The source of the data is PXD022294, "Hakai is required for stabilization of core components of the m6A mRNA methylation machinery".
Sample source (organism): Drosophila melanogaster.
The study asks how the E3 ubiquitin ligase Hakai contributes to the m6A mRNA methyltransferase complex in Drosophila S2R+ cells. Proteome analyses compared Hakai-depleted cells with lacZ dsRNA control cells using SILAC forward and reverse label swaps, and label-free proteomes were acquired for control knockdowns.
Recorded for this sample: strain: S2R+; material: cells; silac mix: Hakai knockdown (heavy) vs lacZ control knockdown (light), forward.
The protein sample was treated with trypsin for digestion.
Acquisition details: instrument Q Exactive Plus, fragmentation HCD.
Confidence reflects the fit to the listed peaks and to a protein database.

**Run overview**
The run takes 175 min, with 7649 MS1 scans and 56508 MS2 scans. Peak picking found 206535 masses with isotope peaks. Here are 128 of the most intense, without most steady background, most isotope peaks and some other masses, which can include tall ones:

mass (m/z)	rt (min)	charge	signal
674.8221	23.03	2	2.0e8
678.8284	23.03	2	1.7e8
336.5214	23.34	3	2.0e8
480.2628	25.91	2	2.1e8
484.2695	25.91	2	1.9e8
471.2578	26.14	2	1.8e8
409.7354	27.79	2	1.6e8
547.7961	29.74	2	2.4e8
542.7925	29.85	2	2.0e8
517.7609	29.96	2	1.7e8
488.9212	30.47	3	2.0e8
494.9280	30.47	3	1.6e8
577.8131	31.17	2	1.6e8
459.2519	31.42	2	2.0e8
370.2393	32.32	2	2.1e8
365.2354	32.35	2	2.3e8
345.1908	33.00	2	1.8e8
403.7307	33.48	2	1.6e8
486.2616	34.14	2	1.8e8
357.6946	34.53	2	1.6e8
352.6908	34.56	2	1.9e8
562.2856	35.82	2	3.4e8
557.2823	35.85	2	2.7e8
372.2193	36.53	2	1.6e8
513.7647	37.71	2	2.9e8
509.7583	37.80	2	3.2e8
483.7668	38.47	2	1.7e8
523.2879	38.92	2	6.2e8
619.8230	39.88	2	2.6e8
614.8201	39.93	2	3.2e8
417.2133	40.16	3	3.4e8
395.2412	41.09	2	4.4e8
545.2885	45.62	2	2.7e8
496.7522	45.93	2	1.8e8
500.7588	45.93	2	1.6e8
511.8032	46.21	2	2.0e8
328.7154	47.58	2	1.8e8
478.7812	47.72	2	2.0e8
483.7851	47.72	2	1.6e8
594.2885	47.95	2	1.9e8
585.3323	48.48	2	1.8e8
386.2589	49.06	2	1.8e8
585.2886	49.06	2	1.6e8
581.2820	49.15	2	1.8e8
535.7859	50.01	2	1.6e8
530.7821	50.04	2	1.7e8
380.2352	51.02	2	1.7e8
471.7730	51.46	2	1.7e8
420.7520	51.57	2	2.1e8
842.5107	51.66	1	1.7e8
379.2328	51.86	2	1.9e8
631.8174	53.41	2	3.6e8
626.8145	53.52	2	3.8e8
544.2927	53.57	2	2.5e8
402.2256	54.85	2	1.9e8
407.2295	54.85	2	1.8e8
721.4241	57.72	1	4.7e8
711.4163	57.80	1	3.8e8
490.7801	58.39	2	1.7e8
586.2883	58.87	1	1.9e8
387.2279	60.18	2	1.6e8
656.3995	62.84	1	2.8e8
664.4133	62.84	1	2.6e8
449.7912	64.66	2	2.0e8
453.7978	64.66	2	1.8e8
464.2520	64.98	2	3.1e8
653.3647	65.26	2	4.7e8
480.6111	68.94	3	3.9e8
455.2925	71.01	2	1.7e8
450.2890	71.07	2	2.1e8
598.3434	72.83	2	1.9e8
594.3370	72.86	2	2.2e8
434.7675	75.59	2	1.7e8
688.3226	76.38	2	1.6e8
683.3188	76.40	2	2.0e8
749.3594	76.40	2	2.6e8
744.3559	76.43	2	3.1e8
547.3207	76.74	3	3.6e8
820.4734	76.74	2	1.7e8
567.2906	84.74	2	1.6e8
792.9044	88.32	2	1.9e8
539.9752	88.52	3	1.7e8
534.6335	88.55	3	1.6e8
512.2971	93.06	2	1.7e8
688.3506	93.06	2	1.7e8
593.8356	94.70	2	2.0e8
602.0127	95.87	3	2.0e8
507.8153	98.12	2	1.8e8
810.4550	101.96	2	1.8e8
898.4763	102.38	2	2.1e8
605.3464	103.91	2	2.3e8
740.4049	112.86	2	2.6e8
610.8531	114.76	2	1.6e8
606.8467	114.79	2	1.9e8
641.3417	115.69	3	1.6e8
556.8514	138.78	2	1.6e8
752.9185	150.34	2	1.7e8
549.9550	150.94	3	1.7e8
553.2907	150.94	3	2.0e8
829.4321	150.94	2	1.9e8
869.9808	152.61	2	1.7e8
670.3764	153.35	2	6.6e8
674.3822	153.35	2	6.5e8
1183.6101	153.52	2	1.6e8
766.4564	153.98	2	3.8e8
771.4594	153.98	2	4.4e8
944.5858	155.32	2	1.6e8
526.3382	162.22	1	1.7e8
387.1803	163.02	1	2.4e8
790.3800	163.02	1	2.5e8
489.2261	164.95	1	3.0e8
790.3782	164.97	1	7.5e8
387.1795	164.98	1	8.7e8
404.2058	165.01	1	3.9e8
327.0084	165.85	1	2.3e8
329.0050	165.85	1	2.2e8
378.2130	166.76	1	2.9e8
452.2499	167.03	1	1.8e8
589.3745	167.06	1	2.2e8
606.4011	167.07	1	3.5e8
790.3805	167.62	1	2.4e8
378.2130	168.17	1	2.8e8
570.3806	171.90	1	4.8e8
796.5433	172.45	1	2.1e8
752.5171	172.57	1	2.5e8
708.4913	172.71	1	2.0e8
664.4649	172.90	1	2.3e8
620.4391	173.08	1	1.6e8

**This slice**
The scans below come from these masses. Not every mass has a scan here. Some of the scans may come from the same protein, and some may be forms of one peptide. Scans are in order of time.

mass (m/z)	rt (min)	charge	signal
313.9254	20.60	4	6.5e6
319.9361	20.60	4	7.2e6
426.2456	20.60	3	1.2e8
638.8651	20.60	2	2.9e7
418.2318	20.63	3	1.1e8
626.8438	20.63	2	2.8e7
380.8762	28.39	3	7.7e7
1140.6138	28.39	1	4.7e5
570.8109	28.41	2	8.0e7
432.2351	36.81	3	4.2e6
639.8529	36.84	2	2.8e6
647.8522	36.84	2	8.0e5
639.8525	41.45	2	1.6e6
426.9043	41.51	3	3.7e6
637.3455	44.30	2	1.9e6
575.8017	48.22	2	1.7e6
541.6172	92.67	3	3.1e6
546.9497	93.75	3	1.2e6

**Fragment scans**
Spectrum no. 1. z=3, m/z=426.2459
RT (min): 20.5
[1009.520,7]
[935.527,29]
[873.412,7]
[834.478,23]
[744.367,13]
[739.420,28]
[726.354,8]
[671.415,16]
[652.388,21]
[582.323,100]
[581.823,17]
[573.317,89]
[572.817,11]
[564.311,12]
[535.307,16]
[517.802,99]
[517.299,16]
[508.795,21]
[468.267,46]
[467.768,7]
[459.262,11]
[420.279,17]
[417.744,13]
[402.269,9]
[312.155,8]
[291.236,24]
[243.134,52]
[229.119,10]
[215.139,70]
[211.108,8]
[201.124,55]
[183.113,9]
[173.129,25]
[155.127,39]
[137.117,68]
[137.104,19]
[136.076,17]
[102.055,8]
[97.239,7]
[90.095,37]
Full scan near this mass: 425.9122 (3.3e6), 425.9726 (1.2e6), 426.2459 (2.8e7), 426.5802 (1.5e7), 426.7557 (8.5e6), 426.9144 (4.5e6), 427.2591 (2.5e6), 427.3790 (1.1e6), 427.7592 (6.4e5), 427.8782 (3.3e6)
Candidate sequences:
  IEVTYK(+8)DEK(+8)K(+8): 99%
From: Heat shock 70 kDa protein cognate 4 (Hsc70-4, P11147)
Fragment assignments: 102.055 (Imm-E), 136.076 (Imm-Y), 137.117 (y(1)-H2O), 155.127 (y(1)), 173.129 (internal-VT-CO), 183.113 (internal-VT-H2O), 201.124 (internal-VT), 211.108 (internal-EV-H2O), 215.139 (a(2)), 229.119 (internal-EV), 243.134 (b(2)), 291.236 (y(2)), 402.269 (y(3)-H2O), 417.744 (y(6) 2+), 420.279 (y(3)), 459.262 (y(7)-H2O 2+), 468.267 (y(7) 2+), 508.795 (y(8)-H2O 2+), 517.299 (y(4)-H2O), 517.802 (y(8) 2+), 535.307 (y(4)), 573.317 (y(9)-H2O 2+), 582.323 (y(9) 2+), 671.415 (y(5)), 834.478 (y(6)), 935.527 (y(7))

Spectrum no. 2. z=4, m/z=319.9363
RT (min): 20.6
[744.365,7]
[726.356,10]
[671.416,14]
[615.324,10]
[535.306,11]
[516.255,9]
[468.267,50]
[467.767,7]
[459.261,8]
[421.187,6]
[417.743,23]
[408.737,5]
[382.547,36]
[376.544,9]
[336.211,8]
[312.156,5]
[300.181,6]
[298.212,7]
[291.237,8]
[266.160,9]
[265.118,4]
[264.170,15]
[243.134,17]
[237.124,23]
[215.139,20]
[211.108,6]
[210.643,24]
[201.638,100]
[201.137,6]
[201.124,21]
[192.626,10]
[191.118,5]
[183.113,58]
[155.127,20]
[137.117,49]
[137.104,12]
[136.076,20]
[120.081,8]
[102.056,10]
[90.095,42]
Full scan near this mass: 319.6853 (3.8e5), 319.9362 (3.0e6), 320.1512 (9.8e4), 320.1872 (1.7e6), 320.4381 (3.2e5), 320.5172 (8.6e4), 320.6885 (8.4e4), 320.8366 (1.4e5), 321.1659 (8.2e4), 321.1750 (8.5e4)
Same neutral mass as scan 1, in a different charge state and at about the same time. The peaks in common include scan 1's b(2), y(1), y(2), y(4), y(5), y(6) 2+ and y(7) 2+.
Candidate sequences:
  IEVTYK(+8)DEK(+8)K(+8): 99%
From: Heat shock 70 kDa protein cognate 4 (Hsc70-4, P11147)
Fragment assignments: 102.056 (Imm-E), 136.076 (Imm-Y), 137.117 (y(1)-H2O), 155.127 (y(1)), 183.113 (internal-VT-H2O), 201.124 (internal-VT), 201.638 (y(3)-H2O 2+), 210.643 (y(3) 2+), 215.139 (a(2)), 237.124 (internal-TY-CO), 243.134 (b(2)), 265.118 (internal-TY), 266.160 (internal-EK(+8)), 291.237 (y(2)), 300.181 (internal-YK(+8)), 336.211 (y(5) 2+), 408.737 (y(6)-H2O 2+), 417.743 (y(6) 2+), 459.261 (y(7)-H2O 2+), 468.267 (y(7) 2+), 516.255 (internal-TYK(+8)D), 535.306 (y(4)), 671.416 (y(5))

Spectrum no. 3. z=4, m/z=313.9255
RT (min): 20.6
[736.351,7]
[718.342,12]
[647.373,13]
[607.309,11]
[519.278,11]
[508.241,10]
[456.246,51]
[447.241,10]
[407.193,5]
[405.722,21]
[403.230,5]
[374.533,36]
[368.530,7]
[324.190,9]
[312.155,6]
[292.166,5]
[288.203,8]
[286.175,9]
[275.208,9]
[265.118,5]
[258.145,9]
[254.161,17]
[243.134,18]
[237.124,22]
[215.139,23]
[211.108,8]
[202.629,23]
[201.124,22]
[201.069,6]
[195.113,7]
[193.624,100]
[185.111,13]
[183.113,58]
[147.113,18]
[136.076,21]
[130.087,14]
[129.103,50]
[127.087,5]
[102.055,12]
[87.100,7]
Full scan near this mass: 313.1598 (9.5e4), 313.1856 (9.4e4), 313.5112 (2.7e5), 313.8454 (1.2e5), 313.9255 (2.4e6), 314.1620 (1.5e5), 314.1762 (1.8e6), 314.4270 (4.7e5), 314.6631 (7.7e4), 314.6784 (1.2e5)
Against scan 1, the neutral mass is about 24.04 Da lighter. The peaks in common include that scan's b(2). Shifted by that mass, divided by the ion's charge: scan 1's y(5) to 647.373, y(6) 2+ to 405.722, y(7) 2+ to 456.246.
Candidate sequences:
  IEVTYKDEKK: 99%
From: Heat shock 70 kDa protein cognate 4 (Hsc70-4, P11147)
Fragment assignments: 102.055 (Imm-E), 129.103 (y(1)-H2O), 130.087 (y(1)-NH3), 136.076 (Imm-Y), 147.113 (y(1)), 183.113 (internal-VT-H2O), 193.624 (y(3)-H2O 2+), 201.124 (internal-VT), 202.629 (y(3) 2+), 215.139 (a(2)), 237.124 (internal-TY-CO), 243.134 (b(2)), 258.145 (internal-EK), 265.118 (internal-TY), 275.208 (y(2)), 292.166 (internal-YK), 324.190 (y(5) 2+), 405.722 (y(6) 2+), 407.193 (internal-YKD), 447.241 (y(7)-H2O 2+), 456.246 (y(7) 2+), 508.241 (internal-TYKD), 519.278 (y(4)), 647.373 (y(5))

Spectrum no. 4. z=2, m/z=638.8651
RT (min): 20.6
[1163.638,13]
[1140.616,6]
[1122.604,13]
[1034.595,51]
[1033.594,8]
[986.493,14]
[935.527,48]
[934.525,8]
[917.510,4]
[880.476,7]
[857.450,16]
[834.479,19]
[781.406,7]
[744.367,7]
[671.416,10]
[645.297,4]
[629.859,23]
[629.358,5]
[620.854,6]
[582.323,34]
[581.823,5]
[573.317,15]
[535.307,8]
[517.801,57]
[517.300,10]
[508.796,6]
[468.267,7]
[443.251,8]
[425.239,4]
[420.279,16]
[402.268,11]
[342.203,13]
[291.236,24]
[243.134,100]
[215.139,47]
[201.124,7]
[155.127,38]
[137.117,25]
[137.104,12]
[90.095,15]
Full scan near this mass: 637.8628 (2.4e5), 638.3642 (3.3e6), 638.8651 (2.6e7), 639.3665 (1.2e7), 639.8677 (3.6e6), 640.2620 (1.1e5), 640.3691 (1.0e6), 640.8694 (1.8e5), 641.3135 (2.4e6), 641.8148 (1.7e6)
The same neutral mass as scan 1, in a different charge state and at about the same time. Recurring here: that scan's y(3), y(4), y(5), y(6), y(7), y(7) 2+, y(8) 2+ and y(9) 2+.
Candidate sequences:
  IEVTYK(+8)DEK(+8)K(+8): 99%
From: Heat shock 70 kDa protein cognate 4 (Hsc70-4, P11147)
Fragment assignments: 137.117 (y(1)-H2O), 155.127 (y(1)), 201.124 (internal-VT), 215.139 (a(2)), 243.134 (b(2)), 291.236 (y(2)), 342.203 (b(3)), 402.268 (y(3)-H2O), 420.279 (y(3)), 425.239 (b(4)-H2O), 443.251 (b(4)), 468.267 (y(7) 2+), 508.796 (y(8)-H2O 2+), 517.300 (y(4)-H2O), 517.801 (y(8) 2+), 535.307 (y(4)), 573.317 (y(9)-H2O 2+), 582.323 (y(9) 2+), 629.859 (precursor-H2O 2+), 671.416 (y(5)), 834.479 (y(6)), 857.450 (b(7)), 917.510 (y(7)-H2O), 935.527 (y(7)), 986.493 (b(8)), 1034.595 (y(8)), 1122.604 (b(9)), 1163.638 (y(9))

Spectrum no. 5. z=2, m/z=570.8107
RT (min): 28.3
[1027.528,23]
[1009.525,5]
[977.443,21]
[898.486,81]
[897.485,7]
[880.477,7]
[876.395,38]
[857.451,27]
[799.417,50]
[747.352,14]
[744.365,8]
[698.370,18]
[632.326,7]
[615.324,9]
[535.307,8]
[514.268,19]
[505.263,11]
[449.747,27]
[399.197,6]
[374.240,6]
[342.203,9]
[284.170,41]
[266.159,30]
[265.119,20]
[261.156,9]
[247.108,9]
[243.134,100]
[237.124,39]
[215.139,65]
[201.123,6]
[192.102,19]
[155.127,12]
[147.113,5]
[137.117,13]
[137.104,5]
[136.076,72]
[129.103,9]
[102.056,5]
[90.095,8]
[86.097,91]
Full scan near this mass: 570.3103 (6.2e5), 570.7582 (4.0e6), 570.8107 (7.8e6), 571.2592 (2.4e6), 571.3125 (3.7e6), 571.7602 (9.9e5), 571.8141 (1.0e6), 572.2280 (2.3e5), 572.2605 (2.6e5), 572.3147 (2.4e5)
Relative to scan 4, the neutral mass is about 136.11 Da lighter. Shared peaks include scan 4's b(2), b(3), b(7) and y(1). Moved by the same mass: scan 4's y(3) to 284.170 (y(2) here), y(4) to 399.197 (y(3) here), y(5) to 535.307 (y(4) here), y(6) to 698.370 (y(5) here), y(7) to 799.417 (y(6) here).
Candidate sequences:
  IEVTYK(+8)DEK(+8): 99%
From: Heat shock 70 kDa protein cognate 4 (Hsc70-4, P11147)
Fragment assignments: 86.097 (Imm-L/I), 102.056 (Imm-E), 136.076 (Imm-Y), 137.117 (y(1)-H2O), 155.127 (y(1)), 201.123 (internal-VT), 215.139 (a(2)), 237.124 (internal-TY-CO), 243.134 (b(2)), 247.108 (internal-TY-H2O), 265.119 (internal-TY), 266.159 (y(2)-H2O), 284.170 (y(2)), 342.203 (b(3)), 399.197 (y(3)), 449.747 (y(7) 2+), 505.263 (y(8)-H2O 2+), 514.268 (y(8) 2+), 535.307 (y(4)), 698.370 (y(5)), 799.417 (y(6)), 857.451 (b(7)), 880.477 (y(7)-H2O), 898.486 (y(7)), 1009.525 (y(8)-H2O), 1027.528 (y(8))

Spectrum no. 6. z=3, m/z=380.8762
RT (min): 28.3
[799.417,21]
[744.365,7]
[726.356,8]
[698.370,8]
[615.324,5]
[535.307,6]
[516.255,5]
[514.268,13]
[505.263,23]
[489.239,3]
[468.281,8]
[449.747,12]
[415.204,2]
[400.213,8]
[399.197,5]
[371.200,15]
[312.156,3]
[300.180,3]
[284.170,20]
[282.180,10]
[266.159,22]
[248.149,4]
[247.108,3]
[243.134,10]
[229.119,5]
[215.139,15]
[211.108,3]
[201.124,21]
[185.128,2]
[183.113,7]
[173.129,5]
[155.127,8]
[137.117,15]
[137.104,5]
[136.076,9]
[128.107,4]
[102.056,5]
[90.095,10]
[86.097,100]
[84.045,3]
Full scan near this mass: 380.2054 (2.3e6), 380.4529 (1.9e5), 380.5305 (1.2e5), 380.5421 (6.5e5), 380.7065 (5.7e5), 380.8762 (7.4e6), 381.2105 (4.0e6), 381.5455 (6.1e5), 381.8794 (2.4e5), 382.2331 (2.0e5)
The same neutral mass as scan 5, in a different charge state and at about the same time. Recurring here: scan 5's y(1), y(2), y(3), y(4), y(5), y(6), y(7) 2+ and y(8) 2+.
Candidate sequences:
  IEVTYK(+8)DEK(+8): 99%
From: Heat shock 70 kDa protein cognate 4 (Hsc70-4, P11147)
Fragment assignments: 84.045 (Imm-E-H2O), 86.097 (Imm-L/I), 102.056 (Imm-E), 136.076 (Imm-Y), 137.117 (y(1)-H2O), 155.127 (y(1)), 173.129 (internal-VT-CO), 183.113 (internal-VT-H2O), 201.124 (internal-VT), 211.108 (internal-EV-H2O), 215.139 (a(2)), 229.119 (internal-EV), 243.134 (b(2)), 266.159 (y(2)-H2O), 284.170 (y(2)), 300.180 (internal-YK(+8)), 399.197 (y(3)), 400.213 (y(6) 2+), 449.747 (y(7) 2+), 505.263 (y(8)-H2O 2+), 514.268 (y(8) 2+), 516.255 (internal-TYK(+8)D), 535.307 (y(4)), 698.370 (y(5)), 799.417 (y(6))

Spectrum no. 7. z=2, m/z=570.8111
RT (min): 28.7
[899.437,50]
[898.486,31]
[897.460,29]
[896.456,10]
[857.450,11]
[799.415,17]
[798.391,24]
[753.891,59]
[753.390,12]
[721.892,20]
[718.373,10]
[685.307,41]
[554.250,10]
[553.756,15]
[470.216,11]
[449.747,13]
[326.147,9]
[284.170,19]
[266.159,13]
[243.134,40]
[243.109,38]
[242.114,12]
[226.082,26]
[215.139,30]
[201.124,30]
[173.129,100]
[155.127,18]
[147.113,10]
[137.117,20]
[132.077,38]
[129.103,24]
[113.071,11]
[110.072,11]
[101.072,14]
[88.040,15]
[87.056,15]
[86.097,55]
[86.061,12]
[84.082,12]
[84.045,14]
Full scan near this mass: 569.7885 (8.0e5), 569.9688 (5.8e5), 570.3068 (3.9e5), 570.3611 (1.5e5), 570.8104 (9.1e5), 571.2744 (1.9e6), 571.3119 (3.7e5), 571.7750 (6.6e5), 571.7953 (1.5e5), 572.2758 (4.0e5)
The same precursor as scan 5 and at about the same time. Recurring here: that scan's b(2), b(7), y(1), y(2), y(6), y(7) and y(7) 2+.
Candidate sequences:
  IEVTYK(+8)DEK(+8): 99%
From: Heat shock 70 kDa protein cognate 4 (Hsc70-4, P11147)
Fragment assignments: 84.045 (Imm-E-H2O), 86.097 (Imm-L/I), 88.040 (Imm-D), 137.117 (y(1)-H2O), 155.127 (y(1)), 215.139 (a(2)), 243.134 (b(2)), 266.159 (y(2)-H2O), 284.170 (y(2)), 449.747 (y(7) 2+), 799.415 (y(6)), 857.450 (b(7)), 898.486 (y(7))

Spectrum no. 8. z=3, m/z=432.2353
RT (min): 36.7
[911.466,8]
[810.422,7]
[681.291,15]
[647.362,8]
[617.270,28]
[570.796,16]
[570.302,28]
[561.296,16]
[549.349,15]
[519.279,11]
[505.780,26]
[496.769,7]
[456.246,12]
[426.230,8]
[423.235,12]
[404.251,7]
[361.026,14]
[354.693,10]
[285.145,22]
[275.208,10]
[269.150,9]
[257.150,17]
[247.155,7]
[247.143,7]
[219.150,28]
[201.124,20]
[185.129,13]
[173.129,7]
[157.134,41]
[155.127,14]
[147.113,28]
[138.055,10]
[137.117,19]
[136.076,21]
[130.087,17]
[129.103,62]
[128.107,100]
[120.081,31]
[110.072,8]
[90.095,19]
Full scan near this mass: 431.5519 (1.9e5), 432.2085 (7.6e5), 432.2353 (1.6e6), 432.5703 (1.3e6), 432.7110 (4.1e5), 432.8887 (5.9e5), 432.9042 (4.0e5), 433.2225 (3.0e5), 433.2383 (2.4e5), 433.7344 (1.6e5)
Relative to scan 3, the neutral mass is about 42.01 Da heavier. Shared peaks include scan 3's y(1), y(2), y(4) and y(7) 2+. Moved by the same mass: that scan's b(2) to 285.145.
Candidate sequences:
  (ac)-IEVTYKDEKK: 85%
From: Heat shock 70 kDa protein cognate 4 (Hsc70-4, P11147)
Fragment assignments: 128.107 (a(1)), 129.103 (y(1)-H2O), 130.087 (y(1)-NH3), 136.076 (Imm-Y), 147.113 (y(1)), 173.129 (internal-VT-CO), 201.124 (internal-VT), 257.150 (a(2)), 275.208 (y(2)), 285.145 (b(2)), 404.251 (y(3)), 426.230 (precursor-H2O 3+), 456.246 (y(7) 2+), 505.780 (y(8) 2+), 519.279 (y(4)), 561.296 (y(9)-H2O 2+), 570.302 (y(9) 2+)

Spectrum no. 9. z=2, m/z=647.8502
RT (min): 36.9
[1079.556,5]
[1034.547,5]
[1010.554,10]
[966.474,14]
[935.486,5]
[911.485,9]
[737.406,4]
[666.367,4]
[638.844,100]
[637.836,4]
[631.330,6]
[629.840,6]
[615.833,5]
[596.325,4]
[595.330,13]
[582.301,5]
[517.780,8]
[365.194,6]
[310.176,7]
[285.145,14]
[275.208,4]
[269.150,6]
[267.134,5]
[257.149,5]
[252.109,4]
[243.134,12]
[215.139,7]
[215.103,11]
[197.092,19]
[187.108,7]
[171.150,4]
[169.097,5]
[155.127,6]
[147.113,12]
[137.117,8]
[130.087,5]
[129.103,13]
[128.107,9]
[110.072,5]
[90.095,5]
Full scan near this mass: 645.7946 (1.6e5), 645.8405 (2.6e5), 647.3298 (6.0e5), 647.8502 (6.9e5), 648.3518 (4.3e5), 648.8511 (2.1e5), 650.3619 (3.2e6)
Candidate sequences:
  (ac)-IEVTYKDEKK: 35%
From: Heat shock 70 kDa protein cognate 4 (Hsc70-4, P11147), if the peptide is right
Fragment assignments: 128.107 (a(1)), 129.103 (y(1)-H2O), 130.087 (y(1)-NH3), 147.113 (y(1)), 257.149 (a(2)), 267.134 (b(2)-H2O), 275.208 (y(2)), 285.145 (b(2)), 638.844 (precursor-H2O 2+), 911.485 (y(7)), 1010.554 (y(8))

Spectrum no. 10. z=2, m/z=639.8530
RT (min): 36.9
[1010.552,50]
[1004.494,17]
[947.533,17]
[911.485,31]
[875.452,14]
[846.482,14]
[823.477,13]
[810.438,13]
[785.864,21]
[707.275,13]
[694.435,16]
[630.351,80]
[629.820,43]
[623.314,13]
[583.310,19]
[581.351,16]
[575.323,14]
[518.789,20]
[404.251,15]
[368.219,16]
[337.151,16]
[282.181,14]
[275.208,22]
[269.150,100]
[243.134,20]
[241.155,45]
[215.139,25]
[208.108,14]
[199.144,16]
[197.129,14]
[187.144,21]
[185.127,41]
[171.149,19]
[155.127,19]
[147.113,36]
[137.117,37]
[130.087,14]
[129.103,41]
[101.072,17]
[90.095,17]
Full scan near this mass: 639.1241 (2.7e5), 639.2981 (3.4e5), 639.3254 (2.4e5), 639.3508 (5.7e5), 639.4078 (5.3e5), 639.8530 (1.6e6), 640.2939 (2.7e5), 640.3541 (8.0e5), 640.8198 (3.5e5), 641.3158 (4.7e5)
Compared with scan 3, the neutral mass is about 26.02 Da heavier. Shared peaks include that scan's y(1) and y(2). Shifted by that mass: that scan's b(2) to 269.150.
Candidate sequences:
  (+26)-IEVTYKDEKK: 55%
From: Heat shock 70 kDa protein cognate 4 (Hsc70-4, P11147), if the peptide is right
Fragment assignments: 129.103 (y(1)-H2O), 130.087 (y(1)-NH3), 147.113 (y(1)), 241.155 (a(2)), 269.150 (b(2)), 275.208 (y(2)), 368.219 (b(3)), 404.251 (y(3)), 630.351 (y(5)-NH3), 810.438 (y(6)), 875.452 (b(7)), 911.485 (y(7)), 1004.494 (b(8)), 1010.552 (y(8))

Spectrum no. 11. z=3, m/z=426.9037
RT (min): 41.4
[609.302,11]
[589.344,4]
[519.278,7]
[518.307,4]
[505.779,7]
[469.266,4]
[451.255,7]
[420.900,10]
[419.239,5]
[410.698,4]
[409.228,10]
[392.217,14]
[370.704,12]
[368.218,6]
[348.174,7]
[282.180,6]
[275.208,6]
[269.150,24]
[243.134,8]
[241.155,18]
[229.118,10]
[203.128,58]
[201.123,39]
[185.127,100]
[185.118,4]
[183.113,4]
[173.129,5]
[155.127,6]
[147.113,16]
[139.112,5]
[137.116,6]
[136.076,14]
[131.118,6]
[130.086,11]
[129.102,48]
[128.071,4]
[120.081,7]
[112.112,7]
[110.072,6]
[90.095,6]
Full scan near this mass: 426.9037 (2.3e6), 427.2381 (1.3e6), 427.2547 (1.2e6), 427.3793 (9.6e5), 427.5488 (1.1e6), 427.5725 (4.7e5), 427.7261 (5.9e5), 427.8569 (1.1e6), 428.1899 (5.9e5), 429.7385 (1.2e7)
Compared with scan 3, the neutral mass is about 26.02 Da heavier. Shared peaks include scan 3's y(1), y(2) and y(4). Moved by the same mass: scan 3's b(2) to 269.150.
Candidate sequences:
  (+26)-IEVTYKDEKK: 85%
From: Heat shock 70 kDa protein cognate 4 (Hsc70-4, P11147)
Fragment assignments: 112.112 (a(1)), 129.102 (y(1)-H2O), 130.086 (y(1)-NH3), 136.076 (Imm-Y), 147.113 (y(1)), 241.155 (a(2)), 269.150 (b(2)), 275.208 (y(2)), 368.218 (b(3)), 420.900 (precursor-H2O 3+), 451.255 (b(4)-H2O), 469.266 (b(4)), 505.779 (y(8) 2+), 519.278 (y(4))

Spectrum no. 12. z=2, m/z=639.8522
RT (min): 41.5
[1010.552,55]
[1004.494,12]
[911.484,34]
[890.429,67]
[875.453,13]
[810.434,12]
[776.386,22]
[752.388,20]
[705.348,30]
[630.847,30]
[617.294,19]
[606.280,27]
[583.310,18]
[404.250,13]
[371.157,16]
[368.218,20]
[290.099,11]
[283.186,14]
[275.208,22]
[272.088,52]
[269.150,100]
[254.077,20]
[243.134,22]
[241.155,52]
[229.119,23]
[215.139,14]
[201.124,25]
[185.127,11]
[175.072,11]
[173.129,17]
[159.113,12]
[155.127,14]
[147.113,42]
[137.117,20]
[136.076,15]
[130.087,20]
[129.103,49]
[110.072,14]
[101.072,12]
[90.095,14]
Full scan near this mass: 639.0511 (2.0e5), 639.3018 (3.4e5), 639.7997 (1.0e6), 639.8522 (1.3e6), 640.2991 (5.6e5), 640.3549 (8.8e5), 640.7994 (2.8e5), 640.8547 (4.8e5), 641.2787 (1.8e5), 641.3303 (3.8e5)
Same neutral mass as scan 11, at another charge and at about the same time. Recurring here: that scan's b(2), b(3), y(1) and y(2).
Candidate sequences:
  (+26)-IEVTYKDEKK: 55%
From: Heat shock 70 kDa protein cognate 4 (Hsc70-4, P11147), if the peptide is right
Fragment assignments: 129.103 (y(1)-H2O), 130.087 (y(1)-NH3), 136.076 (Imm-Y), 147.113 (y(1)), 173.129 (internal-VT-CO), 201.124 (internal-VT), 229.119 (internal-EV), 241.155 (a(2)), 269.150 (b(2)), 275.208 (y(2)), 368.218 (b(3)), 404.250 (y(3)), 630.847 (precursor-H2O 2+), 810.434 (y(6)), 875.453 (b(7)), 911.484 (y(7)), 1004.494 (b(8)), 1010.552 (y(8))

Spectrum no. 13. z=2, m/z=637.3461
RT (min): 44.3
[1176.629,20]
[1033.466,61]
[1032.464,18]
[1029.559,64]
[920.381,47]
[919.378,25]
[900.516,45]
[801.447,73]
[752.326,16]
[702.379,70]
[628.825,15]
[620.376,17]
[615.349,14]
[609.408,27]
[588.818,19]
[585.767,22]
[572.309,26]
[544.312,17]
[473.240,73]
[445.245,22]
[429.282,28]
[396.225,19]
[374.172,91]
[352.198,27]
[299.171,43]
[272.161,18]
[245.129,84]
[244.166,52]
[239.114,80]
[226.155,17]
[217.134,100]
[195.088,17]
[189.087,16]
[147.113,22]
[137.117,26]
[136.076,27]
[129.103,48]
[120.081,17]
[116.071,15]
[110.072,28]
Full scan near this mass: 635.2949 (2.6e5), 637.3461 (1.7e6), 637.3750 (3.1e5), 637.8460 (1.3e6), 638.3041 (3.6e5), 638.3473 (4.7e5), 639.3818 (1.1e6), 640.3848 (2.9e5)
Candidate sequences:
  PFEVVSADGKPK: 99%
From: Heat shock 70 kDa protein cognate 4 (Hsc70-4, P11147)
Fragment assignments: 120.081 (Imm-F), 129.103 (y(1)-H2O), 147.113 (y(1)), 217.134 (a(2)), 226.155 (y(2)-H2O), 244.166 (y(2)), 245.129 (b(2)), 299.171 (y(6)-H2O 2+), 374.172 (b(3)), 429.282 (y(4)), 445.245 (a(4)), 473.240 (b(4)), 544.312 (y(5)), 572.309 (b(5)), 588.818 (y(11) 2+), 615.349 (y(6)), 628.825 (precursor-NH3 2+), 702.379 (y(7)), 801.447 (y(8)), 900.516 (y(9)), 1029.559 (y(10)), 1176.629 (y(11))

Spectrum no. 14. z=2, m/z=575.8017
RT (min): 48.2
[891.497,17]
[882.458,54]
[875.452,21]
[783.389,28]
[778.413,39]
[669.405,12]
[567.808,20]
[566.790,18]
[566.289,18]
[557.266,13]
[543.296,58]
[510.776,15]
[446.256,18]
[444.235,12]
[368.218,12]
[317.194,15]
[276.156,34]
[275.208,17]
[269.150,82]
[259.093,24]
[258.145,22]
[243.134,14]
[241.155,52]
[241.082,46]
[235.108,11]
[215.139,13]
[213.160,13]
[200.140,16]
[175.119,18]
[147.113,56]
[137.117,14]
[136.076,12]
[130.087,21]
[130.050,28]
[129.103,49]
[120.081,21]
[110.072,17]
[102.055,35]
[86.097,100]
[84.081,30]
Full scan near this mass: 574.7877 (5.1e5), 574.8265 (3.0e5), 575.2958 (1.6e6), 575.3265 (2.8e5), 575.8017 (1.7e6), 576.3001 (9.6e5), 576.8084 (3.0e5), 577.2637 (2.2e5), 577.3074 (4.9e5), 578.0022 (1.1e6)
Against scan 11, the neutral mass is about 128.10 Da lighter. Recurring here: scan 11's b(2), b(3) and y(1).
Candidate sequences:
  (+26)-IEVTYKDEK: 85%
From: Heat shock 70 kDa protein cognate 4 (Hsc70-4, P11147)
Fragment assignments: 84.081 (Imm-K-NH3), 86.097 (Imm-L/I), 102.055 (Imm-E), 129.103 (y(1)-H2O), 130.087 (y(1)-NH3), 136.076 (Imm-Y), 147.113 (y(1)), 241.155 (a(2)), 258.145 (y(2)-H2O), 269.150 (b(2)), 276.156 (y(2)), 368.218 (b(3)), 783.389 (y(6)), 875.452 (b(7)), 882.458 (y(7))

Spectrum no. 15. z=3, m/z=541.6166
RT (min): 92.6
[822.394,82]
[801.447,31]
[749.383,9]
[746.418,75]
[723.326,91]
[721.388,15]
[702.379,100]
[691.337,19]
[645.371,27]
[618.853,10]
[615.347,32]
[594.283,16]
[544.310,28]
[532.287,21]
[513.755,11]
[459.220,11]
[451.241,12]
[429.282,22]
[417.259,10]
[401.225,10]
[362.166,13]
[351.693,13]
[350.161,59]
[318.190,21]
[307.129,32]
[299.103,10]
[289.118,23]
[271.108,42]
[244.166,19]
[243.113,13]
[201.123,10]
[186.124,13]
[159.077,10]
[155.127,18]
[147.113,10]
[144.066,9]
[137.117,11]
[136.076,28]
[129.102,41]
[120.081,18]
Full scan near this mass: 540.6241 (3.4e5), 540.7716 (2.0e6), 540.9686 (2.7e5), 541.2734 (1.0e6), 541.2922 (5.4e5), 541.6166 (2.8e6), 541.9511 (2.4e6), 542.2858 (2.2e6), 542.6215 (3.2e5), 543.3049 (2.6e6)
Relative to scan 13, the neutral mass is about 349.15 Da heavier. Recurring here: scan 13's y(1), y(2), y(4), y(5), y(6), y(7) and y(8). Moved by the same mass: scan 13's b(2) to 594.283 (b(4) here), b(3) to 723.326 (b(5) here), b(4) to 822.394 (b(6) here).
Candidate sequences:
  (+26)-HWPFEVVSADGKPK: 80%
From: Heat shock 70 kDa protein cognate 4 (Hsc70-4, P11147), if the peptide is right
Fragment assignments: 120.081 (Imm-F), 129.102 (y(1)-H2O), 147.113 (y(1)), 159.077 (internal-SA), 186.124 (internal-GK), 244.166 (y(2)), 350.161 (b(2)), 351.693 (y(7) 2+), 362.166 (b(5) 2+), 401.225 (y(8) 2+), 429.282 (y(4)), 544.310 (y(5)), 594.283 (b(4)), 615.347 (y(6)), 702.379 (y(7)), 723.326 (b(5)), 801.447 (y(8)), 822.394 (b(6))

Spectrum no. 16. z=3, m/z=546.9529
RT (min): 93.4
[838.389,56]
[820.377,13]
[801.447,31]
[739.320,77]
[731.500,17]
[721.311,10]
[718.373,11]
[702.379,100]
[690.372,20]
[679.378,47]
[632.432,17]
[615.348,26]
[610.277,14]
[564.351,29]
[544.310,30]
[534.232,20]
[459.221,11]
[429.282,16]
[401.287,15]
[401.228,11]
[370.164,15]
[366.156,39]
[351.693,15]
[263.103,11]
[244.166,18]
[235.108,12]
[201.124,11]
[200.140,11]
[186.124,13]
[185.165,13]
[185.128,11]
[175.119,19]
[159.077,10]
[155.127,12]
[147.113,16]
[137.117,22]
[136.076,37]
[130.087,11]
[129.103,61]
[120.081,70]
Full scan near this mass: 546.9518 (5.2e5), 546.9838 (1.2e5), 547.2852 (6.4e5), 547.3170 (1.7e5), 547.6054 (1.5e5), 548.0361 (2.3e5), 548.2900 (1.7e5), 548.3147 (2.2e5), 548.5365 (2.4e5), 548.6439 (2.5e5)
Against scan 13, the neutral mass is about 365.16 Da heavier. Shared peaks include that scan's y(1), y(2), y(4), y(5), y(6), y(7) and y(8). Shifted by that mass: scan 13's b(2) to 610.277 (b(4) here), b(3) to 739.320 (b(5) here), b(4) to 838.389 (b(6) here).
Candidate sequences:
  (ac)-HWPFEVVSADGKPK: 85%
From: Heat shock 70 kDa protein cognate 4 (Hsc70-4, P11147)
Fragment assignments: 120.081 (Imm-F), 129.103 (y(1)-H2O), 130.087 (y(1)-NH3), 147.113 (y(1)), 159.077 (internal-SA), 186.124 (internal-GK), 244.166 (y(2)), 351.693 (y(7) 2+), 366.156 (b(2)), 370.164 (b(5) 2+), 401.228 (y(8) 2+), 429.282 (y(4)), 544.310 (y(5)), 610.277 (b(4)), 615.348 (y(6)), 702.379 (y(7)), 721.311 (b(5)-H2O), 739.320 (b(5)), 801.447 (y(8)), 820.377 (b(6)-H2O), 838.389 (b(6))

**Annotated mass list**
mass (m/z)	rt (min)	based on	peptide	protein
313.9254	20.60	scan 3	IEVTYKDEKK	Hsc70-4
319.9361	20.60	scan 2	IEVTYK(+8)DEK(+8)K(+8)	Hsc70-4
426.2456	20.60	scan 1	IEVTYK(+8)DEK(+8)K(+8)	Hsc70-4
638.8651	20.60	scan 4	IEVTYK(+8)DEK(+8)K(+8)	Hsc70-4
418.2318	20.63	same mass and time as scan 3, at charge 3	IEVTYKDEKK	Hsc70-4
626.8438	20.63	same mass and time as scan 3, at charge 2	IEVTYKDEKK	Hsc70-4
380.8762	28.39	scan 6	IEVTYK(+8)DEK(+8)	Hsc70-4
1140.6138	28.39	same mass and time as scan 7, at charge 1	IEVTYK(+8)DEK(+8)	Hsc70-4
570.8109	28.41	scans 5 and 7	IEVTYK(+8)DEK(+8)	Hsc70-4
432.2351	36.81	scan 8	(ac)-IEVTYKDEKK	Hsc70-4
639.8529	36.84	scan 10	(+26)-IEVTYKDEKK (uncertain)	Hsc70-4, if the peptide is right
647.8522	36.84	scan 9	(ac)-IEVTYKDEKK (only a guess)	Hsc70-4, if the peptide is right
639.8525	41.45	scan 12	(+26)-IEVTYKDEKK (uncertain)	Hsc70-4, if the peptide is right
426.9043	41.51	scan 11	(+26)-IEVTYKDEKK	Hsc70-4
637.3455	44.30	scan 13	PFEVVSADGKPK	Hsc70-4
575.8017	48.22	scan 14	(+26)-IEVTYKDEK	Hsc70-4
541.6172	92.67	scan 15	(+26)-HWPFEVVSADGKPK (uncertain)	Hsc70-4, if the peptide is right
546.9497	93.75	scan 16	(ac)-HWPFEVVSADGKPK	Hsc70-4

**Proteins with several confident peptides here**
- Scans 1, 2, 3, 4, 5, 6, 7, 8, 11, 13, 14 and 16: 4 peptides of Heat shock 70 kDa protein cognate 4 (Hsc70-4, P11147). These scans cover residues 89-112 of its 651 residues. Scans 9, 10, 12 and 15 may belong here too.